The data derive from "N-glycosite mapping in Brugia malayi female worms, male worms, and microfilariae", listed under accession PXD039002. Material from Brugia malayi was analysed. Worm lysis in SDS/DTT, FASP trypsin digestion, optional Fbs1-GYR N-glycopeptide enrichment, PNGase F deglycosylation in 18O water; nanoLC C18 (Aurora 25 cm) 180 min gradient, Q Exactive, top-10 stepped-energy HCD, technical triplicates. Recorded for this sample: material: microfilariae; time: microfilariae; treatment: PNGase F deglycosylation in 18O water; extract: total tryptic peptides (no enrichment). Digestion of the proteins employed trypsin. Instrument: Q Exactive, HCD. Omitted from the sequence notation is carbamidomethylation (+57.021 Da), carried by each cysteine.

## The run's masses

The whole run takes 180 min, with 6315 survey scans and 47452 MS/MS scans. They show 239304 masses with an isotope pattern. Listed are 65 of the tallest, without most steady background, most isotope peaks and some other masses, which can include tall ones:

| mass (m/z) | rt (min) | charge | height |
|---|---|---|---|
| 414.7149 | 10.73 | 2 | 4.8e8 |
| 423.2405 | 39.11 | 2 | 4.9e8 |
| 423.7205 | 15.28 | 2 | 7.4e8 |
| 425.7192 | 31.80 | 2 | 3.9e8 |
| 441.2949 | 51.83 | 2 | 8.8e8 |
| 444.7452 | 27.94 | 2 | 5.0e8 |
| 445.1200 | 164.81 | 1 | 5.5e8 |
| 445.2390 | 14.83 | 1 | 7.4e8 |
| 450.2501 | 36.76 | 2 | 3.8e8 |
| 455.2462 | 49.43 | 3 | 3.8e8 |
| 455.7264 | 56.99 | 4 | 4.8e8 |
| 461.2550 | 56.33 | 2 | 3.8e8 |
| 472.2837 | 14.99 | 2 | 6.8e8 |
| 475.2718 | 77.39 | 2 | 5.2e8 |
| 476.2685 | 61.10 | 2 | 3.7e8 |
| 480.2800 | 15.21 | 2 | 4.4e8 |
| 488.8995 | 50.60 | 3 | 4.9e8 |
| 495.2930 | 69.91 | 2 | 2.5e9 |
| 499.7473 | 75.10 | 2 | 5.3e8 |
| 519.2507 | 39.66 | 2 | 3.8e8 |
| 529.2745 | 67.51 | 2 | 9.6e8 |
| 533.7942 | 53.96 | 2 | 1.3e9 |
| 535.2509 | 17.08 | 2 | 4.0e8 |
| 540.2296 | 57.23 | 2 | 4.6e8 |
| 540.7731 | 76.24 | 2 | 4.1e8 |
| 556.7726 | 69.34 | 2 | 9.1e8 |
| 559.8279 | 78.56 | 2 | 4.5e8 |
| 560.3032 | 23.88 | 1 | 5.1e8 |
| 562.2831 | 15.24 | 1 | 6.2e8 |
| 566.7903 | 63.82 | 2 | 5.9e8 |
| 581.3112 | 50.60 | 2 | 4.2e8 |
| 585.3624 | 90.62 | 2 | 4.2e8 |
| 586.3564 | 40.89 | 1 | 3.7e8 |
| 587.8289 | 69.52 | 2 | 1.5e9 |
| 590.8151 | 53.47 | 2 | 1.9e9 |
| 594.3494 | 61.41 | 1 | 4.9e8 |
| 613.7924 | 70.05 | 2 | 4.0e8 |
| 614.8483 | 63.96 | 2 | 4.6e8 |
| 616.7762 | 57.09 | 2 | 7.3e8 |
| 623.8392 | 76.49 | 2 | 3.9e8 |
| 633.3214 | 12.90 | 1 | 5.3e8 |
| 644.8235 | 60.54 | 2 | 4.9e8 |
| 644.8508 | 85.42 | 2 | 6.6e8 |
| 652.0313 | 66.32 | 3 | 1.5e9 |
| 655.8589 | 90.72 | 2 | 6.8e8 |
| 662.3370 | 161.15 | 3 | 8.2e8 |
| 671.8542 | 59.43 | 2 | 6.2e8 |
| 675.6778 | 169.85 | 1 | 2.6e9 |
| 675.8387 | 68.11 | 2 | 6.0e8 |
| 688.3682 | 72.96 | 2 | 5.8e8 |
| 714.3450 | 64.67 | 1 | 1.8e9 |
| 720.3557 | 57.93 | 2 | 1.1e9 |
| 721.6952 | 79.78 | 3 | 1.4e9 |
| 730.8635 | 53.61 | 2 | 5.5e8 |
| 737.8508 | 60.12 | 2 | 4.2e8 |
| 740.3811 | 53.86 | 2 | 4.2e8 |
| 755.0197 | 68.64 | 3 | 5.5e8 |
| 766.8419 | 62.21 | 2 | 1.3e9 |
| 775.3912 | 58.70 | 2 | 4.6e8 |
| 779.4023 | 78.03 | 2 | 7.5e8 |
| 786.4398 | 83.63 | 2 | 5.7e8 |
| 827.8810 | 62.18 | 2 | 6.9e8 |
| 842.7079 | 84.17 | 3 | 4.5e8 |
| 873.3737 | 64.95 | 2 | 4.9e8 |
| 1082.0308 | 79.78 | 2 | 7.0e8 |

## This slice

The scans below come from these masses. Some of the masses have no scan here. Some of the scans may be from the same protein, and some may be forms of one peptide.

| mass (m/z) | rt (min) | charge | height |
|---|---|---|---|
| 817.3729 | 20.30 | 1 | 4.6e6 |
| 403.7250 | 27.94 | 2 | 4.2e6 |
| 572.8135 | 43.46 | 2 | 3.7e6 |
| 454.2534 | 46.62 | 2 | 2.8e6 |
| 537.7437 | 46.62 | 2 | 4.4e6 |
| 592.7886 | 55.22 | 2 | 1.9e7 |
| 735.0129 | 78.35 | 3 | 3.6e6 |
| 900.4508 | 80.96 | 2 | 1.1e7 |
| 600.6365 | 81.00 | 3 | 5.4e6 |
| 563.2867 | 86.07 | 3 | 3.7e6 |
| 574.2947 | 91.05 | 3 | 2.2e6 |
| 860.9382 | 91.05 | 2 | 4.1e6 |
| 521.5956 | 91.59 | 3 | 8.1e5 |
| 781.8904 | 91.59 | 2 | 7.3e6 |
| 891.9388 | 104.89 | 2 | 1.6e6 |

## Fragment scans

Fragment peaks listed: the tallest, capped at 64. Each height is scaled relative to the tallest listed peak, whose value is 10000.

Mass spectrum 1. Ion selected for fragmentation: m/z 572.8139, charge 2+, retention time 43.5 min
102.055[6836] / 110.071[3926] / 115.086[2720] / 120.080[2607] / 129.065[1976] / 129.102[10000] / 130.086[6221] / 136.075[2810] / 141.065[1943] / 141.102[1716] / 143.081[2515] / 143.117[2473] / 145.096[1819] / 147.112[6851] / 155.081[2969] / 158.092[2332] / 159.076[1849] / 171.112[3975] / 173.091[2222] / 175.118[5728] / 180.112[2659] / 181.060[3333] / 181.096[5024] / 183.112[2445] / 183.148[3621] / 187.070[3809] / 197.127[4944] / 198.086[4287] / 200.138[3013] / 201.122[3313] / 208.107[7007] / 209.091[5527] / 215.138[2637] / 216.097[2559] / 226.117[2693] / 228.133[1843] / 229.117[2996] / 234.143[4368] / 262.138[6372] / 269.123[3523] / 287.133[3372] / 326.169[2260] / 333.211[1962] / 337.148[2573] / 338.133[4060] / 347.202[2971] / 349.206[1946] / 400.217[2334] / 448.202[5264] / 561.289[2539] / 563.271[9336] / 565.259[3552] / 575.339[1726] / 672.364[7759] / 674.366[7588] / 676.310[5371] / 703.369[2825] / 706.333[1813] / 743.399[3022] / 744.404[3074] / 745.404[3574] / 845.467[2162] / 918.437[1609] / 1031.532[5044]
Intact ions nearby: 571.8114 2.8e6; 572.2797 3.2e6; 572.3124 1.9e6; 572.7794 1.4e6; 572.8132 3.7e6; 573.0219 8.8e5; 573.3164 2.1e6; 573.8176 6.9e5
First choice: IGEGNVEIVSK (0.90)
Source protein: Zinc finger CCCH domain-containing protein 14 (bma-sut-2, A0A0K0JQA8)
What each peak is: 102.055 imm. E, 129.102 y1-H2O, 130.086 y1-NH3, 143.117 a2, 147.112 y1, 171.112 b2, 234.143 y2, 333.211 y3, 575.339 y5, 845.467 y8, 1031.532 y10
Probable second peptide in the scan: QPEIDLGEDK/2 at m/z 572.28, with 226.117 b2, 262.138 y2, 448.202 y4, 561.289 y5, 676.310 y6, 918.437 y8

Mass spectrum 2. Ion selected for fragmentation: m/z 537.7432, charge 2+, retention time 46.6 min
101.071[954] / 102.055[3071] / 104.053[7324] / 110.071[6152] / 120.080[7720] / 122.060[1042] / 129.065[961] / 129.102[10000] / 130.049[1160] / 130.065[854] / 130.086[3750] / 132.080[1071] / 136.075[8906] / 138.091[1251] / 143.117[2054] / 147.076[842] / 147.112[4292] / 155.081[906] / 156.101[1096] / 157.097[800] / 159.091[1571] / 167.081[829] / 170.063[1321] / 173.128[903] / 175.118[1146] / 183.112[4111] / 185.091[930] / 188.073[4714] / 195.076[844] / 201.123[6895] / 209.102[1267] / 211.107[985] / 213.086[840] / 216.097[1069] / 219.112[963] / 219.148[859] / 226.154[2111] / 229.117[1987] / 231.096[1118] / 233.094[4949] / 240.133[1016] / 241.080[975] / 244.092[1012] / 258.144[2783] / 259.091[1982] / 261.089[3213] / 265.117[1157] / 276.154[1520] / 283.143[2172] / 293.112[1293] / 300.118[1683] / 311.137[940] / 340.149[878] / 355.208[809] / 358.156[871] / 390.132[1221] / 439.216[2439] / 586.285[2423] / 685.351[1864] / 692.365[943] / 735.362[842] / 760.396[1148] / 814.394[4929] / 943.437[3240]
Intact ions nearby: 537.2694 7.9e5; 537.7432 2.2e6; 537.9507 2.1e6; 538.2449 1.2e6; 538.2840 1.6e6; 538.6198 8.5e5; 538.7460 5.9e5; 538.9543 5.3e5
First choice: MEEVFYEK (0.99)
Source protein: BMA-ERP-1, isoform f (Bma-erp-1, A0A0J9XVG2)
What each peak is: 102.055 imm. E, 104.053 imm. M, 120.080 imm. F, 129.102 y1-H2O, 130.086 y1-NH3, 136.075 imm. Y, 147.112 y1, 201.123 EV-CO internal, 211.107 EV-H2O internal, 229.117 EV internal, 231.096 EE-CO internal, 233.094 a2, 241.080 EE-H2O internal, 258.144 y2-H2O, 259.091 EE internal, 261.089 b2, 265.117 YE-CO internal, 276.154 y2, 283.143 FY-CO internal, 293.112 YE internal, 311.137 FY internal, 390.132 b3, 439.216 y3, 586.285 y4, 685.351 y5, 814.394 y6, 943.437 y7

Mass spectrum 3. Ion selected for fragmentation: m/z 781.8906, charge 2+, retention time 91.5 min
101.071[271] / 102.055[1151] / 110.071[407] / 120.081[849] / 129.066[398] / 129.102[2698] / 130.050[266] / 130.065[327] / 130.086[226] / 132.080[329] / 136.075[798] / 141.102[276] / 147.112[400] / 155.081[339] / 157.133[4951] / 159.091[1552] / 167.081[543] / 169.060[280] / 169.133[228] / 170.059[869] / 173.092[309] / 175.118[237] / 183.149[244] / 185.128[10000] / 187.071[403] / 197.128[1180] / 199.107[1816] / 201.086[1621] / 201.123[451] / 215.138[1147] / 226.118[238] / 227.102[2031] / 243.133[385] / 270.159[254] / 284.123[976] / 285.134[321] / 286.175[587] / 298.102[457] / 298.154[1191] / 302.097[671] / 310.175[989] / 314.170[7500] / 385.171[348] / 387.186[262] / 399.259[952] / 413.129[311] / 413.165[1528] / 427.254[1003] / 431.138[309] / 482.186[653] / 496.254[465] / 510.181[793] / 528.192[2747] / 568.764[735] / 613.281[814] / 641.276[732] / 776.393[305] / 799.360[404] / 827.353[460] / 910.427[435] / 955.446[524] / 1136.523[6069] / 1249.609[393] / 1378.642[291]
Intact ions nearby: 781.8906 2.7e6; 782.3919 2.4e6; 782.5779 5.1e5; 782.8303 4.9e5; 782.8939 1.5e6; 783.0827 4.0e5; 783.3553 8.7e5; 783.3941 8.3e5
First choice: IAEIPEGEDIWKY (0.99)
Source protein: Bm6424 (Bm6424, A0A0H5SRB8)
What each peak is: 102.055 imm. E, 136.075 imm. Y, 157.133 a2, 159.091 imm. W, 169.060 EG-H2O internal, 173.092 AE-CO internal, 185.128 b2, 187.071 EG internal, 199.107 PE-CO internal, 201.086 AE internal, 215.138 EI-CO internal, 227.102 PE internal, 243.133 EI internal, 284.123 PEG internal, 286.175 a3, 302.097 GED internal, 310.175 y2, 314.170 b3, 399.259 a4, 413.165 PEGE internal, 427.254 b4, 431.138 EGED internal, 496.254 y3, 528.192 PEGED internal, 568.764 y9++, 641.276 PEGEDI internal, 910.427 y7, 1136.523 y9, 1249.609 y10, 1378.642 y11

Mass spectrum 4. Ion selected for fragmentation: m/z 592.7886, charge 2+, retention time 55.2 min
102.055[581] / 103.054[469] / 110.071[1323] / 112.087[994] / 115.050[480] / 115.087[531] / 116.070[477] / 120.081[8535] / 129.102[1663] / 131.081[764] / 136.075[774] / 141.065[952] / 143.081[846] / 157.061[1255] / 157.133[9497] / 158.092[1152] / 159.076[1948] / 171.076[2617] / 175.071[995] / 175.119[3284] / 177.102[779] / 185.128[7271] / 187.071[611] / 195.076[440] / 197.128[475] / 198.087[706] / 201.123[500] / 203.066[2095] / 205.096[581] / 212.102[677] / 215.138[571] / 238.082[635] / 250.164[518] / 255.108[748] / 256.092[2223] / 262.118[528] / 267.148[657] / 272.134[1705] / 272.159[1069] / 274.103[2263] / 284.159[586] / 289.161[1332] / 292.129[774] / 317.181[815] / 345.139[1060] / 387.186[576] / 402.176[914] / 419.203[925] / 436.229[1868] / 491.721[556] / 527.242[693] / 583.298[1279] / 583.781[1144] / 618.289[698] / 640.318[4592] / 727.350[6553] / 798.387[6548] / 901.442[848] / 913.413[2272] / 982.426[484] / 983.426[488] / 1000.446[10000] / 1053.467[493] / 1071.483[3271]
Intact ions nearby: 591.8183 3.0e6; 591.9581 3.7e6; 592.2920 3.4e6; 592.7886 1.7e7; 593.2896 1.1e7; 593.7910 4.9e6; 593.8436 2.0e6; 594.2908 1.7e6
First choice: IASDASGFFNR (0.99)
Source protein: BMA-ERP-1, isoform f (Bma-erp-1, A0A0J9XVG2)
What each peak is: 112.087 imm. R-NH3, 120.081 imm. F, 131.081 AS-CO internal, 141.065 AS-H2O internal, 157.133 a2, 158.092 y1-NH3, 159.076 AS internal, 175.071 SD-CO internal, 175.119 y1, 177.102 GF-CO internal, 185.128 b2, 187.071 DA internal, 203.066 SD internal, 205.096 GF internal, 256.092 ASD-H2O internal, 262.118 FN internal, 272.134 y2-NH3, 272.159 b3, 274.103 ASD internal, 289.161 y2, 292.129 SGF internal, 345.139 ASDA internal, 387.186 b4, 419.203 y3-NH3, 436.229 y3, 491.721 y9-H2O++, 527.242 b6-H2O, 583.298 y4, 583.781 parent-H2O++, 640.318 y5, 727.350 y6, 798.387 y7, 913.413 y8, 983.426 y9-NH3, 1000.446 y9, 1053.467 y10-H2O, 1071.483 y10

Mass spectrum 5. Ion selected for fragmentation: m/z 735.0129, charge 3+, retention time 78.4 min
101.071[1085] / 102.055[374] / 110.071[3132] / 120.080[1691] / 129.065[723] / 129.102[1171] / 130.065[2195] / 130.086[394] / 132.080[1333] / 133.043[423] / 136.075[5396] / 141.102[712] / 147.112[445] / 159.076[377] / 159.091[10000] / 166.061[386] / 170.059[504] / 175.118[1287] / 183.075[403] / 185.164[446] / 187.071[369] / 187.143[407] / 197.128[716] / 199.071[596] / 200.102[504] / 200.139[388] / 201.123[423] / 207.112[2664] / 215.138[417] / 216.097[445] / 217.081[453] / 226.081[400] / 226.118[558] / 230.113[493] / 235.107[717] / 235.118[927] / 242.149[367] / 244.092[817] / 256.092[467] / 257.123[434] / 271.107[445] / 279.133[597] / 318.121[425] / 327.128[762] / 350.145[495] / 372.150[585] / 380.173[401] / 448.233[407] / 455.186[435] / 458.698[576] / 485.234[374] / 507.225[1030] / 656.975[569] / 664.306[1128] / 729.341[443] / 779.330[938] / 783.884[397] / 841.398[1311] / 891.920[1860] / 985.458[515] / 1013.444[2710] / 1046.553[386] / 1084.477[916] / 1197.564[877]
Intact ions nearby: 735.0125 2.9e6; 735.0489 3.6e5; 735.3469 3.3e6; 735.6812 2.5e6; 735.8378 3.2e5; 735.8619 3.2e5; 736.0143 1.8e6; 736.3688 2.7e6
First choice: AYWTN[Deamidated]GAQILAPHDSEICR (0.98)
Source protein: Phosphoglucomutase/phosphomannomutase, C-terminal domain containing protein (A0A5S6PTA1)
What each peak is: 101.071 imm. Q, 102.055 imm. E, 110.071 imm. H, 129.065 GA internal, 133.043 imm. C(cam), 136.075 imm. Y, 159.091 imm. W, 175.118 y1, 199.071 TN[Deamidated]-H2O internal, 200.102 AQ internal, 207.112 a2, 217.081 TN[Deamidated] internal, 235.107 b2, 235.118 PH internal, 242.149 QI internal, 244.092 N[Deamidated]GA internal, 257.123 GAQ internal, 318.121 y2-NH3, 350.145 YW internal, 372.150 N[Deamidated]GAQ internal, 448.233 y3, 458.698 y7++, 507.225 y8++, 656.975 y17+++, 664.306 y5, 779.330 y6, 783.884 y14++, 841.398 y15++, 891.920 y16++, 1013.444 y8, 1084.477 y9, 1197.564 y10

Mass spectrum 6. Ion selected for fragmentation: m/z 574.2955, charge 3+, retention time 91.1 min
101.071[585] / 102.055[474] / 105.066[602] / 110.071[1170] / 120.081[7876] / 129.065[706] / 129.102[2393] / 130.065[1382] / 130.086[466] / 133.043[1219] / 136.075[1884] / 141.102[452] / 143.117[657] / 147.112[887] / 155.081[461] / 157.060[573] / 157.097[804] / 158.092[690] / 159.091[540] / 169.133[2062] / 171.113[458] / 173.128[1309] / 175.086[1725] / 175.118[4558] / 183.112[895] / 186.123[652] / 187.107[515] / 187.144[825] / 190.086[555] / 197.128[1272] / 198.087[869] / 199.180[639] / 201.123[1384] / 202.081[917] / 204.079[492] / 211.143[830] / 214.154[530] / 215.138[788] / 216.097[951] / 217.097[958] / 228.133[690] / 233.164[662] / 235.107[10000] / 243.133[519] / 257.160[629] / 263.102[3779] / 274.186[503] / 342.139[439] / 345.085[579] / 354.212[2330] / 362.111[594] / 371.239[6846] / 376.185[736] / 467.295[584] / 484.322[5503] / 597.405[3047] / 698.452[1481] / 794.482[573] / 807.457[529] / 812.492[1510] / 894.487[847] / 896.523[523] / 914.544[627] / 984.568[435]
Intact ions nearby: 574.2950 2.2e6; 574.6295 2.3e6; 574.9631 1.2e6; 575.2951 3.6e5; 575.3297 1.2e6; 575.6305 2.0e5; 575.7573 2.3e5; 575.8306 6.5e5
First choice: DFINSCATNTLLPVR (0.99)
Source protein: BMA-ERP-1, isoform f (Bma-erp-1, A0A0J9XVG2)
What each peak is: 120.081 imm. F, 133.043 imm. C(cam), 158.092 y1-NH3, 169.133 PV-CO internal, 175.118 y1, 186.123 y3++, 187.144 TL-CO internal, 197.128 PV internal, 198.087 TN-H2O internal, 202.081 NS internal, 211.143 LP internal, 215.138 TL internal, 216.097 TN internal, 228.133 IN internal, 235.107 a2, 257.160 y2-NH3, 263.102 b2, 274.186 y2, 354.212 y3-NH3, 362.111 NSC internal, 371.239 y3, 376.185 b3, 467.295 y4-NH3, 484.322 y4, 597.405 y5, 698.452 y6, 794.482 y7-H2O, 812.492 y7, 896.523 y8-NH3

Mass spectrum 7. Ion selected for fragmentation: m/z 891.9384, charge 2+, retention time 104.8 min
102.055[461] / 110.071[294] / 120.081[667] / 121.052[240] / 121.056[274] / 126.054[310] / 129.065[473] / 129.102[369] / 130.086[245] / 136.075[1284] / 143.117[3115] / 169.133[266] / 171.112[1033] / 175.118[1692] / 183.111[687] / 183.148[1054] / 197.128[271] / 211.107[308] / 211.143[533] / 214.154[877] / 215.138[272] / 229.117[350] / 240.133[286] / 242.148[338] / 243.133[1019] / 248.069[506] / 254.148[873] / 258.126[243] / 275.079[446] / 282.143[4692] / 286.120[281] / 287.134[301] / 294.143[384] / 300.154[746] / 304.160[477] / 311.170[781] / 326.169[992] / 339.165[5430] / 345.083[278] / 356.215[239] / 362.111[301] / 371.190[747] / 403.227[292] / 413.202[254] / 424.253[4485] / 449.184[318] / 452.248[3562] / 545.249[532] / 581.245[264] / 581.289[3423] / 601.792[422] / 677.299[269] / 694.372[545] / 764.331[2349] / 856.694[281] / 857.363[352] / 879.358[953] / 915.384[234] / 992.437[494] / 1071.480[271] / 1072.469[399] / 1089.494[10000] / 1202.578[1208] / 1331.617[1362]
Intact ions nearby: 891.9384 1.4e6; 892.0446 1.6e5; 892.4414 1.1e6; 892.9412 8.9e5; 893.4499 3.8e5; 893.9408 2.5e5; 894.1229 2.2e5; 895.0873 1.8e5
First choice: [Gln->pyro-Glu]-QVAGIELPLDSCNVER (0.99)
Source protein: Bm5274 (Bm5274, A0A0H5S905)
What each peak is: 102.055 imm. E, 129.065 AG internal, 143.117 VA-CO internal, 171.112 VA internal, 175.118 y1, 183.111 a2, 183.148 LP-CO internal, 211.107 b2, 211.143 LP internal, 215.138 IE-CO internal, 229.117 LD internal, 242.148 AGI internal, 243.133 IE internal, 248.069 SC internal, 254.148 a3, 275.079 CN internal, 282.143 b3, 287.134 y2-NH3, 300.154 GIE internal, 304.160 y2, 311.170 a4, 326.169 PLD internal, 339.165 b4, 356.215 IEL internal, 362.111 SCN internal, 371.190 AGIE internal, 403.227 y3, 413.202 PLDS internal, 424.253 a5, 452.248 b5, 545.249 y9++, 581.289 b6, 601.792 y10++, 677.299 y5, 694.372 b7, 764.331 y6, 879.358 y7, 992.437 y8, 1071.480 y9-H2O, 1072.469 y9-NH3, 1089.494 y9, 1202.578 y10, 1331.617 y11

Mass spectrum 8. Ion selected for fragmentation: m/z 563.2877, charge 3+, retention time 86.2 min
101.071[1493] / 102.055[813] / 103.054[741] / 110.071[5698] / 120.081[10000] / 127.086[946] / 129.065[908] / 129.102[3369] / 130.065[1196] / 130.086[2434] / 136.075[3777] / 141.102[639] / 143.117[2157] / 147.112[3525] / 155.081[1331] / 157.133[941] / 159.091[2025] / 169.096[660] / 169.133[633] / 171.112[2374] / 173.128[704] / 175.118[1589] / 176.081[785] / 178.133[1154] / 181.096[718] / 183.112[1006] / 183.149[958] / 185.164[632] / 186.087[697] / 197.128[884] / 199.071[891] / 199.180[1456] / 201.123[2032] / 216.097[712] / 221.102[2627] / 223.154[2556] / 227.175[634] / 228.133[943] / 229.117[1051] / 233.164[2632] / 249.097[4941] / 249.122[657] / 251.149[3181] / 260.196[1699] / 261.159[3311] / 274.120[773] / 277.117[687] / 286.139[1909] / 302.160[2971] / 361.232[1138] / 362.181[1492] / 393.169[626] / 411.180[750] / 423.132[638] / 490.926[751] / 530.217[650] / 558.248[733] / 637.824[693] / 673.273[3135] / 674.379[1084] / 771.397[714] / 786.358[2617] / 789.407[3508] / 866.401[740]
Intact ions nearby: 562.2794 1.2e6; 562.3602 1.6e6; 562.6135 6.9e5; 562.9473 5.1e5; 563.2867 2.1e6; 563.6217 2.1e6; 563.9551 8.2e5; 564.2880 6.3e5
First choice: no reliable match

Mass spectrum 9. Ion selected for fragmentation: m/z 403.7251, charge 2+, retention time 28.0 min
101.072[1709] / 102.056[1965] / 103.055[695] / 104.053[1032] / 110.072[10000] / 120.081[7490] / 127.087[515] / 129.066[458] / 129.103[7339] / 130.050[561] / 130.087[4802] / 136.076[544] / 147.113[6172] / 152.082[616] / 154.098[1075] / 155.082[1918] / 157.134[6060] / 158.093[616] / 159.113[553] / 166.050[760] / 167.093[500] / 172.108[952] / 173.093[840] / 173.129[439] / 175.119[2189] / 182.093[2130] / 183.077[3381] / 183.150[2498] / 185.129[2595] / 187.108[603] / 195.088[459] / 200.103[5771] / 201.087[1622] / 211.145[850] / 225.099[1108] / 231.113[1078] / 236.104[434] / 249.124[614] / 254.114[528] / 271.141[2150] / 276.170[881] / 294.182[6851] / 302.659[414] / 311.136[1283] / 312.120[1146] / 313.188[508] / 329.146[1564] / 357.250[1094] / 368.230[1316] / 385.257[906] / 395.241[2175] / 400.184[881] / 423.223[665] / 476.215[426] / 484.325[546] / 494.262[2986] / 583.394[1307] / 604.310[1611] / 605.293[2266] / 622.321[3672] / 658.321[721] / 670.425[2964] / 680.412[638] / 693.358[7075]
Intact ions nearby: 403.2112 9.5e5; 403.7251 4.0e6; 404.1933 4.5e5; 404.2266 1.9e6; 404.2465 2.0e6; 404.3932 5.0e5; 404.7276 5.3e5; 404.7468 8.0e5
First choice: IAQAEFK (0.99)
Source protein: BMA-ERP-1, isoform f (Bma-erp-1, A0A0J9XVG2)
What each peak is: 101.072 imm. Q, 102.056 imm. E, 120.081 imm. F, 129.103 y1-H2O, 130.087 y1-NH3, 147.113 y1, 157.134 a2, 172.108 AQ-CO internal, 173.093 AE-CO internal, 183.077 AE-H2O internal, 185.129 b2, 200.103 AQ internal, 201.087 AE internal, 271.141 AQA internal, 276.170 y2-H2O, 294.182 y2, 302.659 y5-H2O++, 311.136 QAE-H2O internal, 313.188 b3, 329.146 QAE internal, 400.184 AQAE internal, 423.223 y3, 476.215 QAEF internal, 494.262 y4, 604.310 y5-H2O, 605.293 y5-NH3, 622.321 y5, 693.358 y6
Probable second peptide in the scan: HSVVPIR/2 at m/z 404.25, with 175.119 y1, 225.099 b2, 385.257 y3, 484.325 y4, 583.394 y5, 670.425 y6

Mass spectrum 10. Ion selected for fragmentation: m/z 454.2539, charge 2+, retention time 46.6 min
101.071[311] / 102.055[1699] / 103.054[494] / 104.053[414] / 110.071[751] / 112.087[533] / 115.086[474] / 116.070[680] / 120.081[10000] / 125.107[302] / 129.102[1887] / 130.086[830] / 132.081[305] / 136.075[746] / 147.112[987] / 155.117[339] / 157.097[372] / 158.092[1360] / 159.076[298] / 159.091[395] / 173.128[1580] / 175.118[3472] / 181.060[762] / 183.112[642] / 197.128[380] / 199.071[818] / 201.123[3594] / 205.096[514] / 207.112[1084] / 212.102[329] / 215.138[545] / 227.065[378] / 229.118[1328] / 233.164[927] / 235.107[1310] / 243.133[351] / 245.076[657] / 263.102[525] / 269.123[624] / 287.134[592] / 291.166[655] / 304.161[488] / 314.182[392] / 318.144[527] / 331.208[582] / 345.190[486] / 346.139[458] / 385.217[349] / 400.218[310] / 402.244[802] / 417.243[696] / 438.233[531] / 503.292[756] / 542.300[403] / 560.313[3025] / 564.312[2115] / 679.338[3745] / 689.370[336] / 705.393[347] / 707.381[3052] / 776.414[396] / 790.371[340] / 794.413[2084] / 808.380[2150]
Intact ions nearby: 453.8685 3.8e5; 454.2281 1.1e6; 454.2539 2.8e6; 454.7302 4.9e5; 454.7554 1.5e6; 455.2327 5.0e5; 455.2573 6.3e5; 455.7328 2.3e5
First choice: LSFGTAGVR (0.99)
Source protein: Phosphoglucomutase/phosphomannomutase, C-terminal domain containing protein (A0A5S6PTA1)
What each peak is: 112.087 imm. R-NH3, 120.081 imm. F, 129.102 GV-CO internal, 157.097 GV internal, 158.092 y1-NH3, 159.076 GT internal, 173.128 a2, 175.118 y1, 183.112 b2-H2O, 201.123 b2, 205.096 FG internal, 207.112 SF-CO internal, 235.107 SF internal, 287.134 GTAG internal, 314.182 y3-NH3, 331.208 y3, 345.190 y7-H2O++, 385.217 y4-NH3, 402.244 y4, 503.292 y5, 542.300 y6-H2O, 560.313 y6, 689.370 y7-H2O, 707.381 y7, 794.413 y8

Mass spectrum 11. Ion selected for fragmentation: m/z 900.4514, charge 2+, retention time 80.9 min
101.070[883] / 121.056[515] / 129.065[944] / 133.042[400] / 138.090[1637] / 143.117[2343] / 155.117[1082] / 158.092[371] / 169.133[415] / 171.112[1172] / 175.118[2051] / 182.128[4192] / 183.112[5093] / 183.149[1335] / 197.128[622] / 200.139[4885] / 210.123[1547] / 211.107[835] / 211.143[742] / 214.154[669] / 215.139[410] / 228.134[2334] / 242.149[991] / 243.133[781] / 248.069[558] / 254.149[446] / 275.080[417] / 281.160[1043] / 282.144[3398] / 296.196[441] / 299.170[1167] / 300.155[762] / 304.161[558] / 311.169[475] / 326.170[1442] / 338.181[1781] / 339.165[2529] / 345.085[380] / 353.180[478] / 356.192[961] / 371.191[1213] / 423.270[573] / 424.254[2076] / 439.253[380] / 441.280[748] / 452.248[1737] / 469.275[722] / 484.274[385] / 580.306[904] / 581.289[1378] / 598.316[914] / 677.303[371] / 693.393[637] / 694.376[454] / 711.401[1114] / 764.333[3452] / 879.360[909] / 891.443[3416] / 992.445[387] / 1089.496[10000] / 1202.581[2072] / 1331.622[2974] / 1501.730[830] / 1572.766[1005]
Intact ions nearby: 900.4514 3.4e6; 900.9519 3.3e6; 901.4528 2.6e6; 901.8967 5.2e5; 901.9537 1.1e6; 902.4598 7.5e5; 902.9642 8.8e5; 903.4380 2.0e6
Compared with scan 7, this peptide measures about 17.03 Da heavier. Shared peaks include scan 7's y2, y5, y6, y7, y8, y9, y10 and y11. Shifted by that mass: that scan's b2 to 228.134, b3 to 299.170, b4 to 356.192, b5 to 469.275, b6 to 598.316.
First choice: QVAGIELPLDSCNVER (0.99)
Source protein: Bm5274 (Bm5274, A0A0H5S905)
What each peak is: 101.070 a1, 129.065 AG internal, 133.042 imm. C(cam), 143.117 VA-CO internal, 158.092 y1-NH3, 171.112 VA internal, 175.118 y1, 183.149 LP-CO internal, 200.139 a2, 210.123 b2-H2O, 211.107 b2-NH3, 211.143 LP internal, 215.139 IE-CO internal, 228.134 b2, 242.149 AGI internal, 243.133 IE internal, 248.069 SC internal, 275.080 CN internal, 281.160 b3-H2O, 282.144 b3-NH3, 299.170 b3, 300.155 GIE internal, 304.161 y2, 326.170 PLD internal, 338.181 b4-H2O, 339.165 b4-NH3, 356.192 b4, 371.191 AGIE internal, 439.253 LPLD internal, 441.280 a5, 452.248 b5-NH3, 469.275 b5, 580.306 b6-H2O, 581.289 b6-NH3, 598.316 b6, 677.303 y5, 693.393 b7-H2O, 694.376 b7-NH3, 711.401 b7, 764.333 y6, 879.360 y7, 891.443 parent-H2O++, 992.445 y8, 1089.496 y9, 1202.581 y10, 1331.622 y11, 1501.730 y13, 1572.766 y14

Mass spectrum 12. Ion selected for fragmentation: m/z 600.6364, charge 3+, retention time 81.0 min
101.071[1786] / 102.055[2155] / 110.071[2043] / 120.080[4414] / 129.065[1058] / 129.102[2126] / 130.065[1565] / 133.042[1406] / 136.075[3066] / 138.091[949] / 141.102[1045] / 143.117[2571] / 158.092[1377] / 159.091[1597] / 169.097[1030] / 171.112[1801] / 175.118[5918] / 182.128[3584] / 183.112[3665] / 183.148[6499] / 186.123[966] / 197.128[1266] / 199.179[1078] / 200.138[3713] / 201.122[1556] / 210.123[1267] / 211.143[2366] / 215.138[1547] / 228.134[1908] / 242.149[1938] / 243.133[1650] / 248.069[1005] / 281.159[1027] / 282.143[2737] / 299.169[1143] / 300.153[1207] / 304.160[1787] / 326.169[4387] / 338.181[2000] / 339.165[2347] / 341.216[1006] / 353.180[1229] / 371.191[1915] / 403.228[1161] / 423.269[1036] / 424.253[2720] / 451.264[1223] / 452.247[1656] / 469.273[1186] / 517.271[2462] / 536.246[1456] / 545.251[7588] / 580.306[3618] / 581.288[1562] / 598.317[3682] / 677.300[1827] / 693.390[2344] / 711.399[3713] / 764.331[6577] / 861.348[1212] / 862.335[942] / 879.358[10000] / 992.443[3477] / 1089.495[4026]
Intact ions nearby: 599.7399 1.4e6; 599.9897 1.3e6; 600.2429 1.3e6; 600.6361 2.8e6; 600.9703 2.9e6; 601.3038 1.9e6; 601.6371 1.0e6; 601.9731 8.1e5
Same neutral mass as scan 11, at another charge and at about the same time. Recurring here: scan 11's b7, y1, y2, y5, y6, y7, y8 and y9.
First choice: QVAGIELPLDSCNVER (0.99)
Source protein: Bm5274 (Bm5274, A0A0H5S905)
What each peak is: 101.071 a1, 102.055 imm. E, 129.065 AG internal, 133.042 imm. C(cam), 143.117 VA-CO internal, 158.092 y1-NH3, 171.112 VA internal, 175.118 y1, 183.148 LP-CO internal, 200.138 a2, 210.123 b2-H2O, 211.143 LP internal, 215.138 IE-CO internal, 228.134 b2, 242.149 AGI internal, 243.133 IE internal, 248.069 SC internal, 281.159 b3-H2O, 282.143 b3-NH3, 299.169 b3, 300.153 GIE internal, 304.160 y2, 326.169 PLD internal, 338.181 b4-H2O, 339.165 b4-NH3, 341.216 VAGI internal, 371.191 AGIE internal, 403.228 y3, 451.264 b5-H2O, 452.247 b5-NH3, 469.273 b5, 517.271 y4, 536.246 y9-H2O++, 545.251 y9++, 580.306 b6-H2O, 581.288 b6-NH3, 598.317 b6, 677.300 y5, 693.390 b7-H2O, 711.399 b7, 764.331 y6, 861.348 y7-H2O, 862.335 y7-NH3, 879.358 y7, 992.443 y8, 1089.495 y9

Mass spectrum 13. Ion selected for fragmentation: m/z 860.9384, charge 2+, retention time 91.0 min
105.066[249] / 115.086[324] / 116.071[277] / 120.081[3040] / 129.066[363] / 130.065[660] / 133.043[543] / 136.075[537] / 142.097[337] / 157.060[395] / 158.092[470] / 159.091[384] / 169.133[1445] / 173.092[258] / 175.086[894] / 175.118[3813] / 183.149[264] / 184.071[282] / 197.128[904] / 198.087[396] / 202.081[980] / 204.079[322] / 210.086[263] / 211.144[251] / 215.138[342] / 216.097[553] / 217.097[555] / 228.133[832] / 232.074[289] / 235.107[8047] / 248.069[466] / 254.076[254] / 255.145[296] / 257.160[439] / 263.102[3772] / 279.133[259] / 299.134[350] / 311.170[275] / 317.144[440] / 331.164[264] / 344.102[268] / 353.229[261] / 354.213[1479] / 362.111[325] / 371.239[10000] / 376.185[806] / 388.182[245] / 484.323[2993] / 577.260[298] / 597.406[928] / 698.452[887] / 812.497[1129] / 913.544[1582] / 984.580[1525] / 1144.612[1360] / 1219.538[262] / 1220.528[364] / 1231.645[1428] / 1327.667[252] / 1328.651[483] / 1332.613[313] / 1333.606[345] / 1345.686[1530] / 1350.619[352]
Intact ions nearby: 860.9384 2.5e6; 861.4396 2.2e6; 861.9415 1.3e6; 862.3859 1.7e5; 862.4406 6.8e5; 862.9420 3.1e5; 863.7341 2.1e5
Same neutral mass as scan 6, in a different charge state and at about the same time. The peaks in common include that scan's b2, b3, y1, y3, y4, y5, y6 and y7.
First choice: DFINSCATNTLLPVR (0.99)
Source protein: BMA-ERP-1, isoform f (Bma-erp-1, A0A0J9XVG2)
What each peak is: 120.081 imm. F, 133.043 imm. C(cam), 158.092 y1-NH3, 169.133 PV-CO internal, 173.092 AT internal, 175.118 y1, 183.149 LP-CO internal, 184.071 NS-H2O internal, 197.128 PV internal, 198.087 TN-H2O internal, 202.081 NS internal, 204.079 CA-CO internal, 211.144 LP internal, 215.138 TL internal, 216.097 TN internal, 228.133 IN internal, 232.074 CA internal, 235.107 a2, 248.069 SC internal, 257.160 y2-NH3, 263.102 b2, 299.134 TNT-H2O internal, 317.144 TNT internal, 344.102 NSC-H2O internal, 353.229 y3-H2O, 354.213 y3-NH3, 362.111 NSC internal, 371.239 y3, 376.185 b3, 388.182 ATNT internal, 484.323 y4, 577.260 b5, 597.406 y5, 698.452 y6, 812.497 y7, 913.544 y8, 984.580 y9, 1144.612 y10, 1219.538 b11-H2O, 1220.528 b11-NH3, 1231.645 y11, 1327.667 y12-H2O, 1328.651 y12-NH3, 1332.613 b12-H2O, 1333.606 b12-NH3, 1345.686 y12, 1350.619 b12

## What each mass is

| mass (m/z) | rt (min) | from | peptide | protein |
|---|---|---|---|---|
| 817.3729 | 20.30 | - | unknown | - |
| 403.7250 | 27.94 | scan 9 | IAQAEFK | Bma-erp-1 |
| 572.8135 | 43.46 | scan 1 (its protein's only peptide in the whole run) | IGEGNVEIVSK | bma-sut-2 (rests on one peptide) |
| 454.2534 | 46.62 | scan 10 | LSFGTAGVR | Phosphoglucomutase/phosphomannomutase, C-terminal domain containing protein (A0A5S6PTA1) |
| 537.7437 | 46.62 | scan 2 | MEEVFYEK | Bma-erp-1 |
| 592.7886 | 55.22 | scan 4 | IASDASGFFNR | Bma-erp-1 |
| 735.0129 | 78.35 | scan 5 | AYWTN[Deamidated]GAQILAPHDSEICR | Phosphoglucomutase/phosphomannomutase, C-terminal domain containing protein (A0A5S6PTA1) |
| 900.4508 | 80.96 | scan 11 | QVAGIELPLDSCNVER | Bm5274 (A0A0H5S905) |
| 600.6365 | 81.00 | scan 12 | QVAGIELPLDSCNVER | Bm5274 (A0A0H5S905) |
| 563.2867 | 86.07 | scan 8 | unknown | - |
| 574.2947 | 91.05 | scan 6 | DFINSCATNTLLPVR | Bma-erp-1 |
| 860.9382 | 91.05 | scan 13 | DFINSCATNTLLPVR | Bma-erp-1 |
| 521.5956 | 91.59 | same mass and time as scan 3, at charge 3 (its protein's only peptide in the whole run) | IAEIPEGEDIWKY | Bm6424 (A0A0H5SRB8) (rests on one peptide) |
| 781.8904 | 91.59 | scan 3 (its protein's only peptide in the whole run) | IAEIPEGEDIWKY | Bm6424 (A0A0H5SRB8) (rests on one peptide) |
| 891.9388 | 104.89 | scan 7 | [Gln->pyro-Glu]-QVAGIELPLDSCNVER | Bm5274 (A0A0H5S905) |

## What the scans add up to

- Scans 2, 4, 6, 9 and 13: 4 peptides of BMA-ERP-1, isoform f (Bma-erp-1, A0A0J9XVG2). These scans cover residues 94-104, 158-165, 204-210 and 217-231 of its 338 residues.
- Scans 5 and 10: 2 peptides of Phosphoglucomutase/phosphomannomutase, C-terminal domain containing protein (A0A5S6PTA1). These scans cover residues 44-52 and 158-176 of its 591 residues.